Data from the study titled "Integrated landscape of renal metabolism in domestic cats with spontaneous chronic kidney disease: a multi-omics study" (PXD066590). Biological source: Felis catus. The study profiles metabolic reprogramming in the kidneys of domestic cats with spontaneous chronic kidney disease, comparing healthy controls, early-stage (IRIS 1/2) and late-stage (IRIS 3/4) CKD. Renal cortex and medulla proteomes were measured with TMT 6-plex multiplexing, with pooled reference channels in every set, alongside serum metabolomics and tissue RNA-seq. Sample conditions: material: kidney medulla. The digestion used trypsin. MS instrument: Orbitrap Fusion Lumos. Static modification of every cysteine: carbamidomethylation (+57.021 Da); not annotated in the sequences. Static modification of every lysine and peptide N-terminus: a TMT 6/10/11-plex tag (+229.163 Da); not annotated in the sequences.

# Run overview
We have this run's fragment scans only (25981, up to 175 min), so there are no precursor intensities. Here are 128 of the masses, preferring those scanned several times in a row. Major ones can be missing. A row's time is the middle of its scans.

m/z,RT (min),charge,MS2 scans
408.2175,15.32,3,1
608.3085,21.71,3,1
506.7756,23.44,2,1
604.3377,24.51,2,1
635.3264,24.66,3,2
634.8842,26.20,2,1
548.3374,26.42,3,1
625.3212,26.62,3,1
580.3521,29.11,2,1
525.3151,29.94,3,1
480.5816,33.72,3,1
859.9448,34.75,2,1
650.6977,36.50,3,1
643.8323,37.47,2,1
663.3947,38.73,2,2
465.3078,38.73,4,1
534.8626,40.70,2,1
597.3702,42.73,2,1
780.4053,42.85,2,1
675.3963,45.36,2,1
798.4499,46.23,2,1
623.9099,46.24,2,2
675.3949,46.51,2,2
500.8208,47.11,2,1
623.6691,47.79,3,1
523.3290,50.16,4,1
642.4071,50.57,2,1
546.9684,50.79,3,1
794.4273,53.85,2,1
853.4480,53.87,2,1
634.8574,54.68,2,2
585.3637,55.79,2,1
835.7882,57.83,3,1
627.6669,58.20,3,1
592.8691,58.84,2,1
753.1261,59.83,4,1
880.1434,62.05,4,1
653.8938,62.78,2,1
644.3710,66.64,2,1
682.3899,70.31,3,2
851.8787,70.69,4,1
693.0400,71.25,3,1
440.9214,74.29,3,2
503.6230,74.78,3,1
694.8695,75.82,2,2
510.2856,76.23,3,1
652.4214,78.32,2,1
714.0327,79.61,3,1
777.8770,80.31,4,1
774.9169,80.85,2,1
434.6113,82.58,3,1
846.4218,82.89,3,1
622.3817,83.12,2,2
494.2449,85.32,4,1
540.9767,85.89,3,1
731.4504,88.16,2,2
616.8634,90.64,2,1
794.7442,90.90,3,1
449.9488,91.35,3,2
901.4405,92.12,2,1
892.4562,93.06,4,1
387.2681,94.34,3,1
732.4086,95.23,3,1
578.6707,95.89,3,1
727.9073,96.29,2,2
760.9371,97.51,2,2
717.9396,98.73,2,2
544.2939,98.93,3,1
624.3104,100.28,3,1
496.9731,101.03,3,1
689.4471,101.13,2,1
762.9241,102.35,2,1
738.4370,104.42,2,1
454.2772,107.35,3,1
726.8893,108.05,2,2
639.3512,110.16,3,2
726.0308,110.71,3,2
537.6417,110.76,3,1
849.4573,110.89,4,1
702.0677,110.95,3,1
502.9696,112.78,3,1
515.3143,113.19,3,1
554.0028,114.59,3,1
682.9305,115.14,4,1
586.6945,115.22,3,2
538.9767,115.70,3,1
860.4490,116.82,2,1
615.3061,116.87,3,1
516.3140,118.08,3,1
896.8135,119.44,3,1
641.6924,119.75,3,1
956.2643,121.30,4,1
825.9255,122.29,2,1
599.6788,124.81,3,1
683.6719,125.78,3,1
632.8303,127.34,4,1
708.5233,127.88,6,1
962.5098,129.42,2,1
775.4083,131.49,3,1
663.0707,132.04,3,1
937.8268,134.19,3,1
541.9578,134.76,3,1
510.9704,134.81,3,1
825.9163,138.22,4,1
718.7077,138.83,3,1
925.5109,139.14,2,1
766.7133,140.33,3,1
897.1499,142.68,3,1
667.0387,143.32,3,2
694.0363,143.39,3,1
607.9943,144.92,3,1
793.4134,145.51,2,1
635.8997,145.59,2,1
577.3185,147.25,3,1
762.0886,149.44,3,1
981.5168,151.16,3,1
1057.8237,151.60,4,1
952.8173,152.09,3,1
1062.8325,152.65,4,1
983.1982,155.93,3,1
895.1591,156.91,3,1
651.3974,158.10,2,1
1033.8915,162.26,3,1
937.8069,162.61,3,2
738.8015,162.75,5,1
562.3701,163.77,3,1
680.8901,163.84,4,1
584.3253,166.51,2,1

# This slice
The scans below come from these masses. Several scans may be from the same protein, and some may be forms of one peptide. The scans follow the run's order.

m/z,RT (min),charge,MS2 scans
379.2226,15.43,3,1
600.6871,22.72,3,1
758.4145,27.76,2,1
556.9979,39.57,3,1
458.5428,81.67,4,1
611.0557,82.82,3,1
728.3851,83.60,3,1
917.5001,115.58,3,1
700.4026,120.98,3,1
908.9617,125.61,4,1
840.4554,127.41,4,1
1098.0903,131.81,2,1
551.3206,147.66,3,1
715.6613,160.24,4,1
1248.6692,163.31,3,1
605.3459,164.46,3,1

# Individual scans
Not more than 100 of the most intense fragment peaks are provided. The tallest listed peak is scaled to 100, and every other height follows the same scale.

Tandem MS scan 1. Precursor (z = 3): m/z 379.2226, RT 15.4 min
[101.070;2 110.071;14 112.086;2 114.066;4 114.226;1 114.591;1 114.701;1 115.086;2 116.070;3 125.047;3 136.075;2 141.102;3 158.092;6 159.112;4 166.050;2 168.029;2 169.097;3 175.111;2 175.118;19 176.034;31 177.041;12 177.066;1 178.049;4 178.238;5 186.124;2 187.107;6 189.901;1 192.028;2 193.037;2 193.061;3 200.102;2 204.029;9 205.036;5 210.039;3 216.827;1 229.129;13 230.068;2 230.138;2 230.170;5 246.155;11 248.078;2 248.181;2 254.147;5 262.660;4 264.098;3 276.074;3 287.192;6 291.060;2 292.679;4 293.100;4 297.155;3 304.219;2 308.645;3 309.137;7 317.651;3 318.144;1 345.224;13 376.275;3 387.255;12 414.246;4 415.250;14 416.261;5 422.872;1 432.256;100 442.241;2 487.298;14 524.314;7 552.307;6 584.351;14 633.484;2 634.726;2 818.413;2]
Shortlist: {"GQHPAQLR": "99%"}
From: Pyrroline-5-carboxylate reductase (PYCR3, A0ABI7VU80)
Peak identities: 175.118 [y1], 415.250 [b2], 110.071 [imm. H], 584.351 [y5], 487.298 [y4], 387.255 [a2], 524.314 [a3], 287.192 [b1], 158.092 [y1-NH3], 552.307 [b3], 230.170 [intact tag], 416.261 [y3], 292.679 [y5^2], 297.155 [internal PAQ], 112.086 [imm. R-NH3], 101.070 [imm. Q]

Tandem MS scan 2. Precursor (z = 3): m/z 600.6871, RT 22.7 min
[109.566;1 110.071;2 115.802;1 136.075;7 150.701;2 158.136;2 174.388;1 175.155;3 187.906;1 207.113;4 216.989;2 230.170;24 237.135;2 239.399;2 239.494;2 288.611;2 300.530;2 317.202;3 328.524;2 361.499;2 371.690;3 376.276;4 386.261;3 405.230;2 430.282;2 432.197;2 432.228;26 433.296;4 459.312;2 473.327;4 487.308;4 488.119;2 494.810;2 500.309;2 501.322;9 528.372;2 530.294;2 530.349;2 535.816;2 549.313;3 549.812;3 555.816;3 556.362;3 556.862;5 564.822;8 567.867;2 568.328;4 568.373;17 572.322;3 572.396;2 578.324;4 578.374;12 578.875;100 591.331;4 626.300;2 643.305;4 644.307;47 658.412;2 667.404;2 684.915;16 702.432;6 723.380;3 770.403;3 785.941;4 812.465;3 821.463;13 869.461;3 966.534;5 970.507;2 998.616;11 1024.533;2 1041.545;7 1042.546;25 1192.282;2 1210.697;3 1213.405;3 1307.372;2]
Shortlist: {"SDPDPKTPAGK": "99%"}
From: Medium-chain specific acyl-CoA dehydrogenase, mitochondrial (ALDH1A3, A0ABI7Y1A1)
Peak identities: 578.875 [y7^2], 644.307 [b4], 432.228 [b2], 230.170 [intact tag], 684.915 [y9^2], 702.432 [y5], 433.296 [y2], 376.276 [y1], 487.308 [y3-NH3], 591.331 [b7-H2O^2], 549.812 [b6^2], 556.362 [internal PKT], 317.202 [b1], 530.349 [y6^2], 626.300 [b4-H2O], 459.312 [internal KT]

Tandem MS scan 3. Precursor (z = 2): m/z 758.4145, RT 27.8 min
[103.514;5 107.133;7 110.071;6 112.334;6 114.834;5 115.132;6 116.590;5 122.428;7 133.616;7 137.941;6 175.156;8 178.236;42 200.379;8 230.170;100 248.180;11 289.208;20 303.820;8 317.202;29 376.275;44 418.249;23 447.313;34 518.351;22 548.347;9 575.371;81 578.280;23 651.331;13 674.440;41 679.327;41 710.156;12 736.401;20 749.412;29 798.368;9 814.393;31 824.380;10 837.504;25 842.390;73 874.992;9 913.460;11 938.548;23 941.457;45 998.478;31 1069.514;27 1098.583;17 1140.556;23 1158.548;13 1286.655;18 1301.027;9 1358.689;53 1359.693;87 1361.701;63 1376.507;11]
Shortlist: {"STCTYVGAAK": "99%"}
From: GMP reductase (GMPR, A0ABI7Z306)
Peak identities: 230.170 [intact tag], 575.371 [y4], 842.390 [b5], 941.457 [b6], 376.275 [y1], 674.440 [y5], 679.327 [b4], 447.313 [y2], 998.478 [b7], 814.393 [a5], 749.412 [precursor-H2O^2], 317.202 [b1], 1069.514 [b8], 837.504 [y6], 1140.556 [b9], 938.548 [y7], 418.249 [b2], 578.280 [b3], 518.351 [y3], 289.208 [a1], 1098.583 [y8], 651.331 [a4], 913.460 [a6], 824.380 [b5-H2O]

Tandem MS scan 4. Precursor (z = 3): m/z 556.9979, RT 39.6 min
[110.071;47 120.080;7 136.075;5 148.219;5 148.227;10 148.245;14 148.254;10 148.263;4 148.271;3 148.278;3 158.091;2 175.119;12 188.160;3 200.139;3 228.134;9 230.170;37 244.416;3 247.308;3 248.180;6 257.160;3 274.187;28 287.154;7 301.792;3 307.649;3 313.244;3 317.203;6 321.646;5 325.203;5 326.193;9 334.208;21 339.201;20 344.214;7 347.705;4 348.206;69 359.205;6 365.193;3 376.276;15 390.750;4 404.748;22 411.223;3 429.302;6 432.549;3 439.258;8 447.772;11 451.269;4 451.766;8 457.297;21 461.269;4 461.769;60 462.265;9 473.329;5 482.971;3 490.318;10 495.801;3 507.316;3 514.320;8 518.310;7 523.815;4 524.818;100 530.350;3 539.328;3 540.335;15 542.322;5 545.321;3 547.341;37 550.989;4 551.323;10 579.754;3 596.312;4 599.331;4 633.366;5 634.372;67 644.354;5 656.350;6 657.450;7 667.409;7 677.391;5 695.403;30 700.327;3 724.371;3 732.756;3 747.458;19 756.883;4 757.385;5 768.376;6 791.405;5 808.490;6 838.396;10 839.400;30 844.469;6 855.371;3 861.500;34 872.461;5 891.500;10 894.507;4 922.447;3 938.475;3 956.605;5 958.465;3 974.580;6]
Shortlist: {"NLTHLNLSGNK": "99%"}
From: Acidic leucine-rich nuclear phosphoprotein 32 family member (ANP32A, A0ABI7Z329)
Peak identities: 348.206 [b4^2], 634.372 [y4], 461.769 [b6^2], 110.071 [imm. H], 230.170 [intact tag], 547.341 [y3], 861.500 [y6], 695.403 [b4], 404.748 [b5^2], 457.297 [b2], 339.201 [b4-H2O^2], 747.458 [y5], 540.335 [b3-H2O], 376.276 [y1], 551.323 [precursor-NH3^3], 490.318 [y2], 228.134 [internal LN], 518.310 [b7^2], 667.409 [a4], 344.214 [b1], 844.469 [y6-NH3], 808.490 [b5], 429.302 [a2], 974.580 [y7], 677.391 [b4-H2O], 550.989 [precursor-H2O^3], 365.193 [internal HLN], 200.139 [internal LN-CO], 530.350 [a3]

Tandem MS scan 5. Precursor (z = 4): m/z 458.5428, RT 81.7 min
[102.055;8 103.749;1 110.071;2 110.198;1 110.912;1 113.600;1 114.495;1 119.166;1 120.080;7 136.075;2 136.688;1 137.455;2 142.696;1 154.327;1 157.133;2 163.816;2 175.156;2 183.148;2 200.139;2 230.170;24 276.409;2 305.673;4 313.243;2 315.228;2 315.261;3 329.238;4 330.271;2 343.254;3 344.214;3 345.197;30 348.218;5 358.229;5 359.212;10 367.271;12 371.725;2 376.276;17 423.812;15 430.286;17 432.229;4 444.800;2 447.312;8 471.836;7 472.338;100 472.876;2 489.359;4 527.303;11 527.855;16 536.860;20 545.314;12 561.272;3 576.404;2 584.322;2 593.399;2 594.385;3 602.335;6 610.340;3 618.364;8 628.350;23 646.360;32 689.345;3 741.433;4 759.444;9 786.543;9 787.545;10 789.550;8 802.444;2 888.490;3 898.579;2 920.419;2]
Shortlist: {"DLSTIEPLKK": "65%", "DISTLEPLKK": "35%"}
The sequence fits with Ile and with Leu.
From: Acidic leucine-rich nuclear phosphoprotein 32 family member (ANP32A, A0ABI7Z329)
Peak identities under the best match: 472.338 [y4^2], 646.360 [b4], 345.197 [b1], 230.170 [intact tag], 628.350 [b4-H2O], 536.860 [y5^2], 430.286 [a2], 376.276 [y1], 527.855 [y5-H2O^2], 423.812 [y3^2], 367.271 [y2^2], 545.314 [b3], 527.303 [b3-H2O], 759.444 [b5], 102.055 [imm. E], 618.364 [a4], 741.433 [b5-H2O], 888.490 [b6], 315.228 [y4^3], 593.399 [y6^2]

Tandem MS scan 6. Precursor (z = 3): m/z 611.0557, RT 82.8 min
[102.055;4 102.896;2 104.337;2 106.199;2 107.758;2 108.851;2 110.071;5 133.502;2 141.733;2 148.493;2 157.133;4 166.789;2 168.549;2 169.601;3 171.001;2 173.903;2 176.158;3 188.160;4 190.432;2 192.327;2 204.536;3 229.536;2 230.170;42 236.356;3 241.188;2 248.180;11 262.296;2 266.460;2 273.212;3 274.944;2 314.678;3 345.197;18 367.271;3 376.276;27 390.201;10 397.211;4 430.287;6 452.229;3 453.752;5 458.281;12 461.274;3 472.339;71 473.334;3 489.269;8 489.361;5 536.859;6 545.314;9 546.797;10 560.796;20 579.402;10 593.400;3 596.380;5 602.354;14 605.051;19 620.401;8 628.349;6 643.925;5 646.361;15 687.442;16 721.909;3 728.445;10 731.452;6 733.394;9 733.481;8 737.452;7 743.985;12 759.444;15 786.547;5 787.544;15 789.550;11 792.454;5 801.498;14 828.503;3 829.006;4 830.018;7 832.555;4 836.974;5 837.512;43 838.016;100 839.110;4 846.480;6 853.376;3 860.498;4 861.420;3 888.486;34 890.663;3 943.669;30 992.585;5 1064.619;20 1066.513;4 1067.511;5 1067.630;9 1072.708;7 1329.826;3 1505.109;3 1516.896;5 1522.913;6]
Shortlist: {"DLSTIEPLKK": "65%", "DISTLEPLKK": "35%"}
The sequence fits with Ile and with Leu.
From: Acidic leucine-rich nuclear phosphoprotein 32 family member (ANP32A, A0ABI7Z329)
Peak identities under the best match: 472.339 [y4^2], 230.170 [intact tag], 888.486 [b6], 943.669 [y4], 376.276 [y1], 605.051 [precursor-H2O^3], 345.197 [b1], 687.442 [y8^2], 646.361 [b4], 759.444 [b5], 743.985 [y9^2], 458.281 [b2], 728.445 [b9^2], 545.314 [b3], 1072.708 [y5], 536.859 [y5^2], 430.287 [a2], 731.452 [a5], 628.349 [b4-H2O], 643.925 [y7^2], 860.498 [a6], 102.055 [imm. E], 367.271 [y2^2], 593.400 [y6^2]

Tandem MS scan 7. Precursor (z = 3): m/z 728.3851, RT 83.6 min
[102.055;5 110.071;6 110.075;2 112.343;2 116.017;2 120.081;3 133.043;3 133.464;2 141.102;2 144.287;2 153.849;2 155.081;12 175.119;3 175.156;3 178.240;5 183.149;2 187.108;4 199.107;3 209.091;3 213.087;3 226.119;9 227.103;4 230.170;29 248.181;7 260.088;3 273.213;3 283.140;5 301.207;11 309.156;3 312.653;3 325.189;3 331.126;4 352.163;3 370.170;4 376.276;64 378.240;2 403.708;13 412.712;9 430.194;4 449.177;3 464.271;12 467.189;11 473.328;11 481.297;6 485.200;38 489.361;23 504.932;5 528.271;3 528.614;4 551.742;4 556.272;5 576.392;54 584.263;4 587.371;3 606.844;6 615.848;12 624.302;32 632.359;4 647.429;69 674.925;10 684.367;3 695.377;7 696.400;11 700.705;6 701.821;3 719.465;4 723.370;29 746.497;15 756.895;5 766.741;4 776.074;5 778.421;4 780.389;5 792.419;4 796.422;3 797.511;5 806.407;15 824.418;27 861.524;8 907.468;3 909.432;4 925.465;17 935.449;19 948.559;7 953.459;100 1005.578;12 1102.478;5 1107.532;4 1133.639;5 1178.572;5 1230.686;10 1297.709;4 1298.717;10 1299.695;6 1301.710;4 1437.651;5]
Shortlist: {"AYCVTEPGAGSDVASIK": "99%"}
From: Medium-chain specific acyl-CoA dehydrogenase, mitochondrial (ALDH1A3, A0ABI7Y1A1)
Peak identities: 953.459 [b6], 647.429 [y4], 376.276 [y1], 576.392 [y3], 485.200 [internal PGAGSD], 624.302 [b3], 230.170 [intact tag], 723.370 [b4], 824.418 [b5], 489.361 [y2], 935.449 [b6-H2O], 925.465 [a6], 806.407 [b5-H2O], 746.497 [y5], 155.081 [internal PG], 615.848 [y11^2], 1005.578 [y8], 464.271 [b2], 301.207 [b1], 1230.686 [y11], 226.119 [internal PGA], 861.524 [y6], 948.559 [y7], 695.377 [a4], 606.844 [y11-H2O^2], 102.055 [imm. E], 1133.639 [y10], 1437.651 [b12], 1178.572 [b9], 283.140 [internal PGAG], 1107.532 [b8], 370.170 [internal PGAGS], 331.126 [internal AGSD], 227.103 [internal EP], 260.088 [internal GSD], 796.422 [a5], 273.213 [a1], 209.091 [internal EP-H2O], 133.043 [imm. C(cam)], 199.107 [internal EP-CO]

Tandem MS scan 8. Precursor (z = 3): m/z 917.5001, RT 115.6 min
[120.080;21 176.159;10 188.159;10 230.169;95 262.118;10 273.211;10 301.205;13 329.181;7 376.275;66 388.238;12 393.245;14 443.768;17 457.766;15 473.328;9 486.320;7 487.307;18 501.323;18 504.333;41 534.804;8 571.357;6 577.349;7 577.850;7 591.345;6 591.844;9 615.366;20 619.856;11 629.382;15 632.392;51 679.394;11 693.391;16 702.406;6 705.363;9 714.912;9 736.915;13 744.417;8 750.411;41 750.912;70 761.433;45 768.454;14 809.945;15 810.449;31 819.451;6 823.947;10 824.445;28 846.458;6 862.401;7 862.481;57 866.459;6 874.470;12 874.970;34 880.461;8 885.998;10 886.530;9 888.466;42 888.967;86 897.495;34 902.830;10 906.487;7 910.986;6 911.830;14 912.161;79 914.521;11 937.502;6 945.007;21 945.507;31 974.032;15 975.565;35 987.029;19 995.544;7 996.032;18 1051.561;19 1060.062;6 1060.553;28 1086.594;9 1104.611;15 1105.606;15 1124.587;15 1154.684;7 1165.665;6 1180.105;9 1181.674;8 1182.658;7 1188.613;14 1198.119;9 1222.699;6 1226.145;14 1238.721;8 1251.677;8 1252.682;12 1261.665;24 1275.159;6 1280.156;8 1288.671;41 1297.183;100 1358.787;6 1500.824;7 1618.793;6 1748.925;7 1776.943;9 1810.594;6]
Shortlist: {"ASLQREPGLGFNFELTEQQK": "99%"}
From: Medium-chain specific acyl-CoA dehydrogenase, mitochondrial (ALDH1A3, A0ABI7Y1A1)
Peak identities: 230.169 [intact tag], 888.967 [b14^2 M+1], 750.912 [b12^2 M+1], 376.275 [y1], 862.481 [y5], 632.392 [y3], 761.433 [y4], 888.466 [b14^2], 504.333 [y2], 750.411 [b12^2], 975.565 [y6], 897.495 [b6-NH3], 945.507 [b15^2 M+1], 945.007 [b15^2], 120.080 [imm. F], 615.366 [y3-NH3], 501.323 [b3], 487.307 [y2-NH3], 693.391 [b11^2], 1105.606 [y7 M+1], 457.766 [b6^2], 1104.611 [y7], 629.382 [b4], 911.830 [precursor-NH3^3], 393.245 [b5^2], 768.454 [b5-NH3], 301.205 [b1], 388.238 [b2], 914.521 [b6], 619.856 [b10^2], 262.118 [internal FN], 823.947 [b13^2], 273.211 [a1], 886.530 [a6], 473.328 [a3], 1086.594 [y7-H2O], 1181.674 [b9], 534.804 [b8^2], 1251.677 [y8], 329.181 [internal SLQ], 486.320 [y2-H2O], 1060.062 [b17^2], 591.345 [b9^2]

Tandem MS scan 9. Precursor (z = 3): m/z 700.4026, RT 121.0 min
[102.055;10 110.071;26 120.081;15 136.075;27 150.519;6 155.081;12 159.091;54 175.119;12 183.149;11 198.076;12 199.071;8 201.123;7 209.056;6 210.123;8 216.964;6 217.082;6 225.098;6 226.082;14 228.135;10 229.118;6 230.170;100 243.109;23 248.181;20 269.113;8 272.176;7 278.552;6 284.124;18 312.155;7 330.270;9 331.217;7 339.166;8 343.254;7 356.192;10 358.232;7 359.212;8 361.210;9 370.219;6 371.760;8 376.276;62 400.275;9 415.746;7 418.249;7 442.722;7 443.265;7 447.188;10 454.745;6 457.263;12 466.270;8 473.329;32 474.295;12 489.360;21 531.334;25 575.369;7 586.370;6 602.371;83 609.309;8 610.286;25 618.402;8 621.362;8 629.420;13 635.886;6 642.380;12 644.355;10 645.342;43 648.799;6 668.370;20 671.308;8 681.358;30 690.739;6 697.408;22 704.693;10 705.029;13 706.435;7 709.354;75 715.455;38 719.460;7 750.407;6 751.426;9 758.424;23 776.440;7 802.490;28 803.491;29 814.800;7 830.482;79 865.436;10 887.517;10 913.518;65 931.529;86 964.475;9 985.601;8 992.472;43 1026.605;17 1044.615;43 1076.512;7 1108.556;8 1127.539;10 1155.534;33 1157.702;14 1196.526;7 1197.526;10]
Shortlist: no peptide assigned

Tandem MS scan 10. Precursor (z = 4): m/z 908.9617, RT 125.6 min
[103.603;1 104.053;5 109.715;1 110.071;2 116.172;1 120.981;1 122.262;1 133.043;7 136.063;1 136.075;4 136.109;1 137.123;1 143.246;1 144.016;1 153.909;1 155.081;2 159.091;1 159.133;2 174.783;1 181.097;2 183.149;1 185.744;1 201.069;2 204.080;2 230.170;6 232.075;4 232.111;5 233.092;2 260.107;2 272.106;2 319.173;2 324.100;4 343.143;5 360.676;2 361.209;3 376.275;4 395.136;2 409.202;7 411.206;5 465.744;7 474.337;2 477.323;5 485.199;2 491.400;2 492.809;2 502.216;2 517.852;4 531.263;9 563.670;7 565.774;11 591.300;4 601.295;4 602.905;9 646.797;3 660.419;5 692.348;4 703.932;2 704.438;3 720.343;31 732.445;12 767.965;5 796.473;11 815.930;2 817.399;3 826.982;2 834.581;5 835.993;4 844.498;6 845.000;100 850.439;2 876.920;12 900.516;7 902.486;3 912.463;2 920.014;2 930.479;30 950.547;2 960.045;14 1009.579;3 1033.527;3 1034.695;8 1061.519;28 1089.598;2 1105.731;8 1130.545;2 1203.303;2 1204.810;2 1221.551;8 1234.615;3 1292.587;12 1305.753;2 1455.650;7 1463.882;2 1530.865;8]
Shortlist: {"MTEEPLMCAYCVTEPGAGSDVASIKTK": "99%"}
From: Medium-chain specific acyl-CoA dehydrogenase, mitochondrial (ALDH1A3, A0ABI7Y1A1)
Peak identities: 845.000 [y13^2], 720.343 [b4], 930.479 [b6], 1061.519 [b7], 960.045 [y15^2], 732.445 [y10^2], 1292.587 [b9], 796.473 [y12^2], 602.905 [y7^2], 1105.731 [y6], 1034.695 [y5], 1221.551 [b8], 1455.650 [b10], 563.670 [y13^3], 133.043 [imm. C(cam)], 900.516 [y14-H2O^2], 230.170 [intact tag], 767.965 [y11^2], 477.323 [y2], 834.581 [y3], 104.053 [imm. M], 660.419 [y8^2], 232.111 [internal CV-CO], 136.075 [imm. Y], 591.300 [b3], 835.993 [y13-H2O^2], 324.100 [internal YC], 232.075 [internal CA], 376.275 [y1], 517.852 [y5^2], 692.348 [a4], 902.486 [a6], 817.399 [b5], 1009.579 [y16^2], 361.209 [b1], 1033.527 [a7], 1463.882 [y10], 485.199 [internal PGAGSD], 204.080 [internal CA-CO], 260.107 [internal CV], 1204.810 [y7], 1089.598 [y17^2], 912.463 [b6-H2O], 155.081 [internal PG], 474.337 [y4^2], 703.932 [y9^2], 395.136 [internal CAY], 502.216 [internal PLMC]

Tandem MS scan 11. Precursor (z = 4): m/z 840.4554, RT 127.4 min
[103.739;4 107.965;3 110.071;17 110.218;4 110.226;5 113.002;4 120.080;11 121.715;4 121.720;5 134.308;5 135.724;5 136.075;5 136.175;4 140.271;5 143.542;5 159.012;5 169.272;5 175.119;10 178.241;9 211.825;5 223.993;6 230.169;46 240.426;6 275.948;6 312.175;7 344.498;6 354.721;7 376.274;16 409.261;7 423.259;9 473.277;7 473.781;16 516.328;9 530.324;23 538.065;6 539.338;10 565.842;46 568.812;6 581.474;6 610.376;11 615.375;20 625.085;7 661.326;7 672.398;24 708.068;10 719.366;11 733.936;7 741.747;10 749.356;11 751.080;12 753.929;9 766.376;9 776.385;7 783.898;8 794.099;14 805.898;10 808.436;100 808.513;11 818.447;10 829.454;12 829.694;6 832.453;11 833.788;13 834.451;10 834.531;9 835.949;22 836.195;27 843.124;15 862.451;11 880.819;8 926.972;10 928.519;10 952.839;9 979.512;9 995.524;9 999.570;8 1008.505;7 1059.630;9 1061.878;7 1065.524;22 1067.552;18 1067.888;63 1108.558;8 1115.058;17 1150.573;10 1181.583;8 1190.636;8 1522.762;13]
Shortlist: {"EKETLAVNYEKEEEFLTNELSR": "99%"}
From: Coiled-coil domain containing 6 (CCDC6, A0ABI7XRV0)
Peak identities: 230.169 [intact tag], 565.842 [b6^2], 836.195 [precursor-NH3^4], 672.398 [b8^2], 530.324 [b5^2], 835.949 [precursor-H2O^4], 1065.524 [y15^2], 615.375 [b7^2], 1115.058 [y16^2], 473.781 [b4^2], 843.124 [b15^3], 794.099 [b14^3], 751.080 [b13^3], 719.366 [y6], 832.453 [y7], 120.080 [imm. F], 862.451 [y12^2], 708.068 [b12^3], 926.972 [y13^2], 1150.573 [y17^2], 818.447 [b10^2], 175.119 [y1], 995.524 [b19^3], 979.512 [y8], 1059.630 [b5], 423.259 [b3^2], 753.929 [b9^2], 1190.636 [b14^2], 1108.558 [y9], 880.819 [b16^3], 1008.505 [y14^2], 136.075 [imm. Y]

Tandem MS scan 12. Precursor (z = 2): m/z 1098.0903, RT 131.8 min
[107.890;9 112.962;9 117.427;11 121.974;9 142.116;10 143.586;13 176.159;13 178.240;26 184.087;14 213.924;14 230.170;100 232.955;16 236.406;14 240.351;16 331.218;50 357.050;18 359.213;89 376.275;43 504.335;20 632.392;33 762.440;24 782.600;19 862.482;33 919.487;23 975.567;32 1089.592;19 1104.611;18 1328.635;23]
Against scan 8, the neutral mass is about 555.31 Da lighter. The peaks in common include that scan's y1, y2, y3, y5, y6 and y7. Shifted by that mass: that scan's b6 to 359.213 (b1 here).
Shortlist: {"EPGLGFNFELTEQQK": "99%"}
From: Medium-chain specific acyl-CoA dehydrogenase, mitochondrial (ALDH1A3, A0ABI7Y1A1)
Peak identities: 230.170 [intact tag], 359.213 [b1], 331.218 [a1], 376.275 [y1], 632.392 [y3], 862.482 [y5], 975.567 [y6], 504.335 [y2], 1104.611 [y7]

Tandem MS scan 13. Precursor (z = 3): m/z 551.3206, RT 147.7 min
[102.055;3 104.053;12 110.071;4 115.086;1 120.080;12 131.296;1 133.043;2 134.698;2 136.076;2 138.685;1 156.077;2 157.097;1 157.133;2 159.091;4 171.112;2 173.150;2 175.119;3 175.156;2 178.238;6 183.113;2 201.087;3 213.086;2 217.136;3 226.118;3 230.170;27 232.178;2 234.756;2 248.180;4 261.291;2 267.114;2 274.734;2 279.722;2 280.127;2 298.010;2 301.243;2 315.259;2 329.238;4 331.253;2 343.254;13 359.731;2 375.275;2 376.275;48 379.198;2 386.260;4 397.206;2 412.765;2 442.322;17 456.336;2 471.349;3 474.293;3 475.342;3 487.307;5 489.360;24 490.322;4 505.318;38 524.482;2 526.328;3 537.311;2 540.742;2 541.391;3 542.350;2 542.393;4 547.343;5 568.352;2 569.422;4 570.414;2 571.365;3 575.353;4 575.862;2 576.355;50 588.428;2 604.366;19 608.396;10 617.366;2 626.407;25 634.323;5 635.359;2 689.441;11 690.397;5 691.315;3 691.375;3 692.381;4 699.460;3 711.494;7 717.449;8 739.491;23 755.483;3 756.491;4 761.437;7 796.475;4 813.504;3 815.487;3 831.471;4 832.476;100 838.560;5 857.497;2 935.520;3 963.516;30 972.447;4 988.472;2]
Shortlist: {"IFGGLDMLAEK": "99%"}
From: a variant or close relative of Acidic leucine-rich nuclear phosphoprotein 32 family member (ANP32A, A0ABI7Z329)
Peak identities: 832.476 [b6], 576.355 [y3], 376.275 [y1], 505.318 [y2], 963.516 [b7], 230.170 [intact tag], 604.366 [b4], 343.254 [b1], 104.053 [imm. M], 120.080 [imm. F], 689.441 [y4], 717.449 [b5], 547.343 [b3], 487.307 [y2-H2O], 490.322 [b2], 102.055 [imm. E], 935.520 [a7], 201.087 [internal AE], 315.259 [a1], 171.112 [internal GL]

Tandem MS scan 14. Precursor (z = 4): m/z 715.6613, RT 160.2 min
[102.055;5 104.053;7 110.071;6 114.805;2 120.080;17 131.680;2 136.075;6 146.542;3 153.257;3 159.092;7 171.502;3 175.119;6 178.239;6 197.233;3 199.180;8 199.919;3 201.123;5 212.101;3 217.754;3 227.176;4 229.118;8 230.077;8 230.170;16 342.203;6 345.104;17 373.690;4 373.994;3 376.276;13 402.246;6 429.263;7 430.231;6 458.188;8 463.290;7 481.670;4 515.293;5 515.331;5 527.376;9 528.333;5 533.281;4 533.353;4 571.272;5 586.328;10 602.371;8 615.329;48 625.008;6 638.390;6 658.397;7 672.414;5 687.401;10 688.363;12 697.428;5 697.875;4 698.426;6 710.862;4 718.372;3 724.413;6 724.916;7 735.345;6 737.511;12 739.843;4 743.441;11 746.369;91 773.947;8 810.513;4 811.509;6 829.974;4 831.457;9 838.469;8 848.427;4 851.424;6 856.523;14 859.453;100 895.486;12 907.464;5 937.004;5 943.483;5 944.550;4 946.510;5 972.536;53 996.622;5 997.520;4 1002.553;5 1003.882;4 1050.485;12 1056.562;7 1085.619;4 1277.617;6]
Shortlist: {"TVEVPYKGDVENTILDILGGLR": "90%"}
From: GMP reductase (GMPR, A0ABI7Z306)
Peak identities: 230.170 [intact tag], 856.523 [y8], 895.486 [b12^2], 743.441 [y7], 838.469 [b11^2], 773.947 [b10^2], 658.397 [b4], 724.916 [b9^2 M+1], 136.075 [imm. Y], 402.246 [y4], 175.119 [y1], 638.390 [b7^2], 724.413 [b9^2], 515.331 [y5], 937.004 [b13-H2O^2], 102.055 [imm. E], 1002.553 [b14^2]

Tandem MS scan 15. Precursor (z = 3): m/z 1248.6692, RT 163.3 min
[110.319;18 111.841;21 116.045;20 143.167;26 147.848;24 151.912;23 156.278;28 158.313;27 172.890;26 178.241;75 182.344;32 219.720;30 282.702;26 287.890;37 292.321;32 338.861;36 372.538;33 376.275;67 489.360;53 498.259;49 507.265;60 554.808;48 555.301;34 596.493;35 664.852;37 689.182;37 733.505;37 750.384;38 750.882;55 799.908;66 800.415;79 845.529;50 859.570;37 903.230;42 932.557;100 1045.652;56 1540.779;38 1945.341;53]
Shortlist: {"ATFPEHTIMAGNVVTGEMVEELILSGADIIK": "90%"}
From: GMP reductase (GMPR, A0ABI7Z306)
Peak identities: 932.557 [y7], 800.415 [b13^2 M+1], 376.275 [y1], 799.908 [b13^2], 507.265 [b7^2], 1045.652 [y8], 750.882 [b12^2 M+1], 489.360 [y2], 845.529 [y6], 498.259 [b7-H2O^2], 554.808 [b8-H2O^2], 750.384 [b12^2], 664.852 [b10^2]

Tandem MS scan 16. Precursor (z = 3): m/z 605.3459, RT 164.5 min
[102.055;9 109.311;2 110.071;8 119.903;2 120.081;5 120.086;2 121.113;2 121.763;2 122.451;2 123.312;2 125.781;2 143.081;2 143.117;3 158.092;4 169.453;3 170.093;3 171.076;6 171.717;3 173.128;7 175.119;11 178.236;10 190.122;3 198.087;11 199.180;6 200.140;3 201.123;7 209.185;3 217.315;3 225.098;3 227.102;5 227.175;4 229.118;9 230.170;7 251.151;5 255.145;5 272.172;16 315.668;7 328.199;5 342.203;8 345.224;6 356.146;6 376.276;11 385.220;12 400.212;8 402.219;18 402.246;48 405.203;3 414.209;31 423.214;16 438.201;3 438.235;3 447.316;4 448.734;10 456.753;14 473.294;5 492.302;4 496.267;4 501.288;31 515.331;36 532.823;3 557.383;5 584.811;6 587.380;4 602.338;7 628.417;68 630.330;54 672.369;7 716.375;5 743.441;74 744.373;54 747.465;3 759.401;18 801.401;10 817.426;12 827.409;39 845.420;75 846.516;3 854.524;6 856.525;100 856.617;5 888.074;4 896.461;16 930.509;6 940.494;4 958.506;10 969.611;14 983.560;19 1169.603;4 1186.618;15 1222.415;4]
Relative to scan 14, this peptide measures about 1045.60 Da lighter. Recurring here: that scan's y1, y4, y5, y7 and y8.
Shortlist: {"GDVENTILDILGGLR": "99%"}
From: GMP reductase (GMPR, A0ABI7Z306)
Peak identities: 856.525 [y8], 845.420 [b6], 743.441 [y7], 628.417 [y6], 630.330 [b4], 744.373 [b5], 402.246 [y4], 827.409 [b6-H2O], 515.331 [y5], 501.288 [b3], 402.219 [b2], 1186.618 [b9], 969.611 [y9], 817.426 [a6], 385.220 [y4-NH3], 175.119 [y1], 958.506 [b7], 102.055 [imm. E], 229.118 [internal VE], 342.203 [internal ILD], 230.170 [intact tag], 201.123 [internal VE-CO], 602.338 [a4], 345.224 [y3], 930.509 [a7], 199.180 [internal IL-CO], 716.375 [a5], 328.199 [y3-NH3], 473.294 [a3], 940.494 [b7-H2O], 158.092 [y1-NH3], 227.175 [internal IL]

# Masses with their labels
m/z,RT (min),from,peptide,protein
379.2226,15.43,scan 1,GQHPAQLR,PYCR3
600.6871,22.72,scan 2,SDPDPKTPAGK,ALDH1A3
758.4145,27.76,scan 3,STCTYVGAAK,GMPR
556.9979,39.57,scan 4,NLTHLNLSGNK,ANP32A
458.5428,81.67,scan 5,DLSTIEPLKK (I or L uncertain),ANP32A
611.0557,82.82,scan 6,DLSTIEPLKK (I or L uncertain),ANP32A
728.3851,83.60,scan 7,AYCVTEPGAGSDVASIK,ALDH1A3
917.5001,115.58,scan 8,ASLQREPGLGFNFELTEQQK,ALDH1A3
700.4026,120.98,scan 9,unknown,-
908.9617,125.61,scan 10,MTEEPLMCAYCVTEPGAGSDVASIKTK,ALDH1A3
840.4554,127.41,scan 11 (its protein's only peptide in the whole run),EKETLAVNYEKEEEFLTNELSR,CCDC6 (rests on one peptide)
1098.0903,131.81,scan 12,EPGLGFNFELTEQQK,ALDH1A3
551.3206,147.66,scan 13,IFGGLDMLAEK,a variant or close relative of ANP32A
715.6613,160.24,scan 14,TVEVPYKGDVENTILDILGGLR,GMPR
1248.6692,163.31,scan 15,ATFPEHTIMAGNVVTGEMVEELILSGADIIK,GMPR
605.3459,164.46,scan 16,GDVENTILDILGGLR,GMPR

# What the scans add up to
- Scans 2, 7, 8, 10 and 12: 5 peptides of Medium-chain specific acyl-CoA dehydrogenase, mitochondrial (ALDH1A3, A0ABI7Y1A1). These scans cover residues 87-106, 209-235 and 267-277 of its 481 residues.
- Scans 3, 14, 15 and 16: 4 peptides of GMP reductase (GMPR, A0ABI7Z306). These scans cover residues 119-149 and 264-295 of its 317 residues.
- Scans 4, 5, 6 and 13: 3 peptides of Acidic leucine-rich nuclear phosphoprotein 32 family member (ANP32A, A0ABI7Z329) or of its close relatives.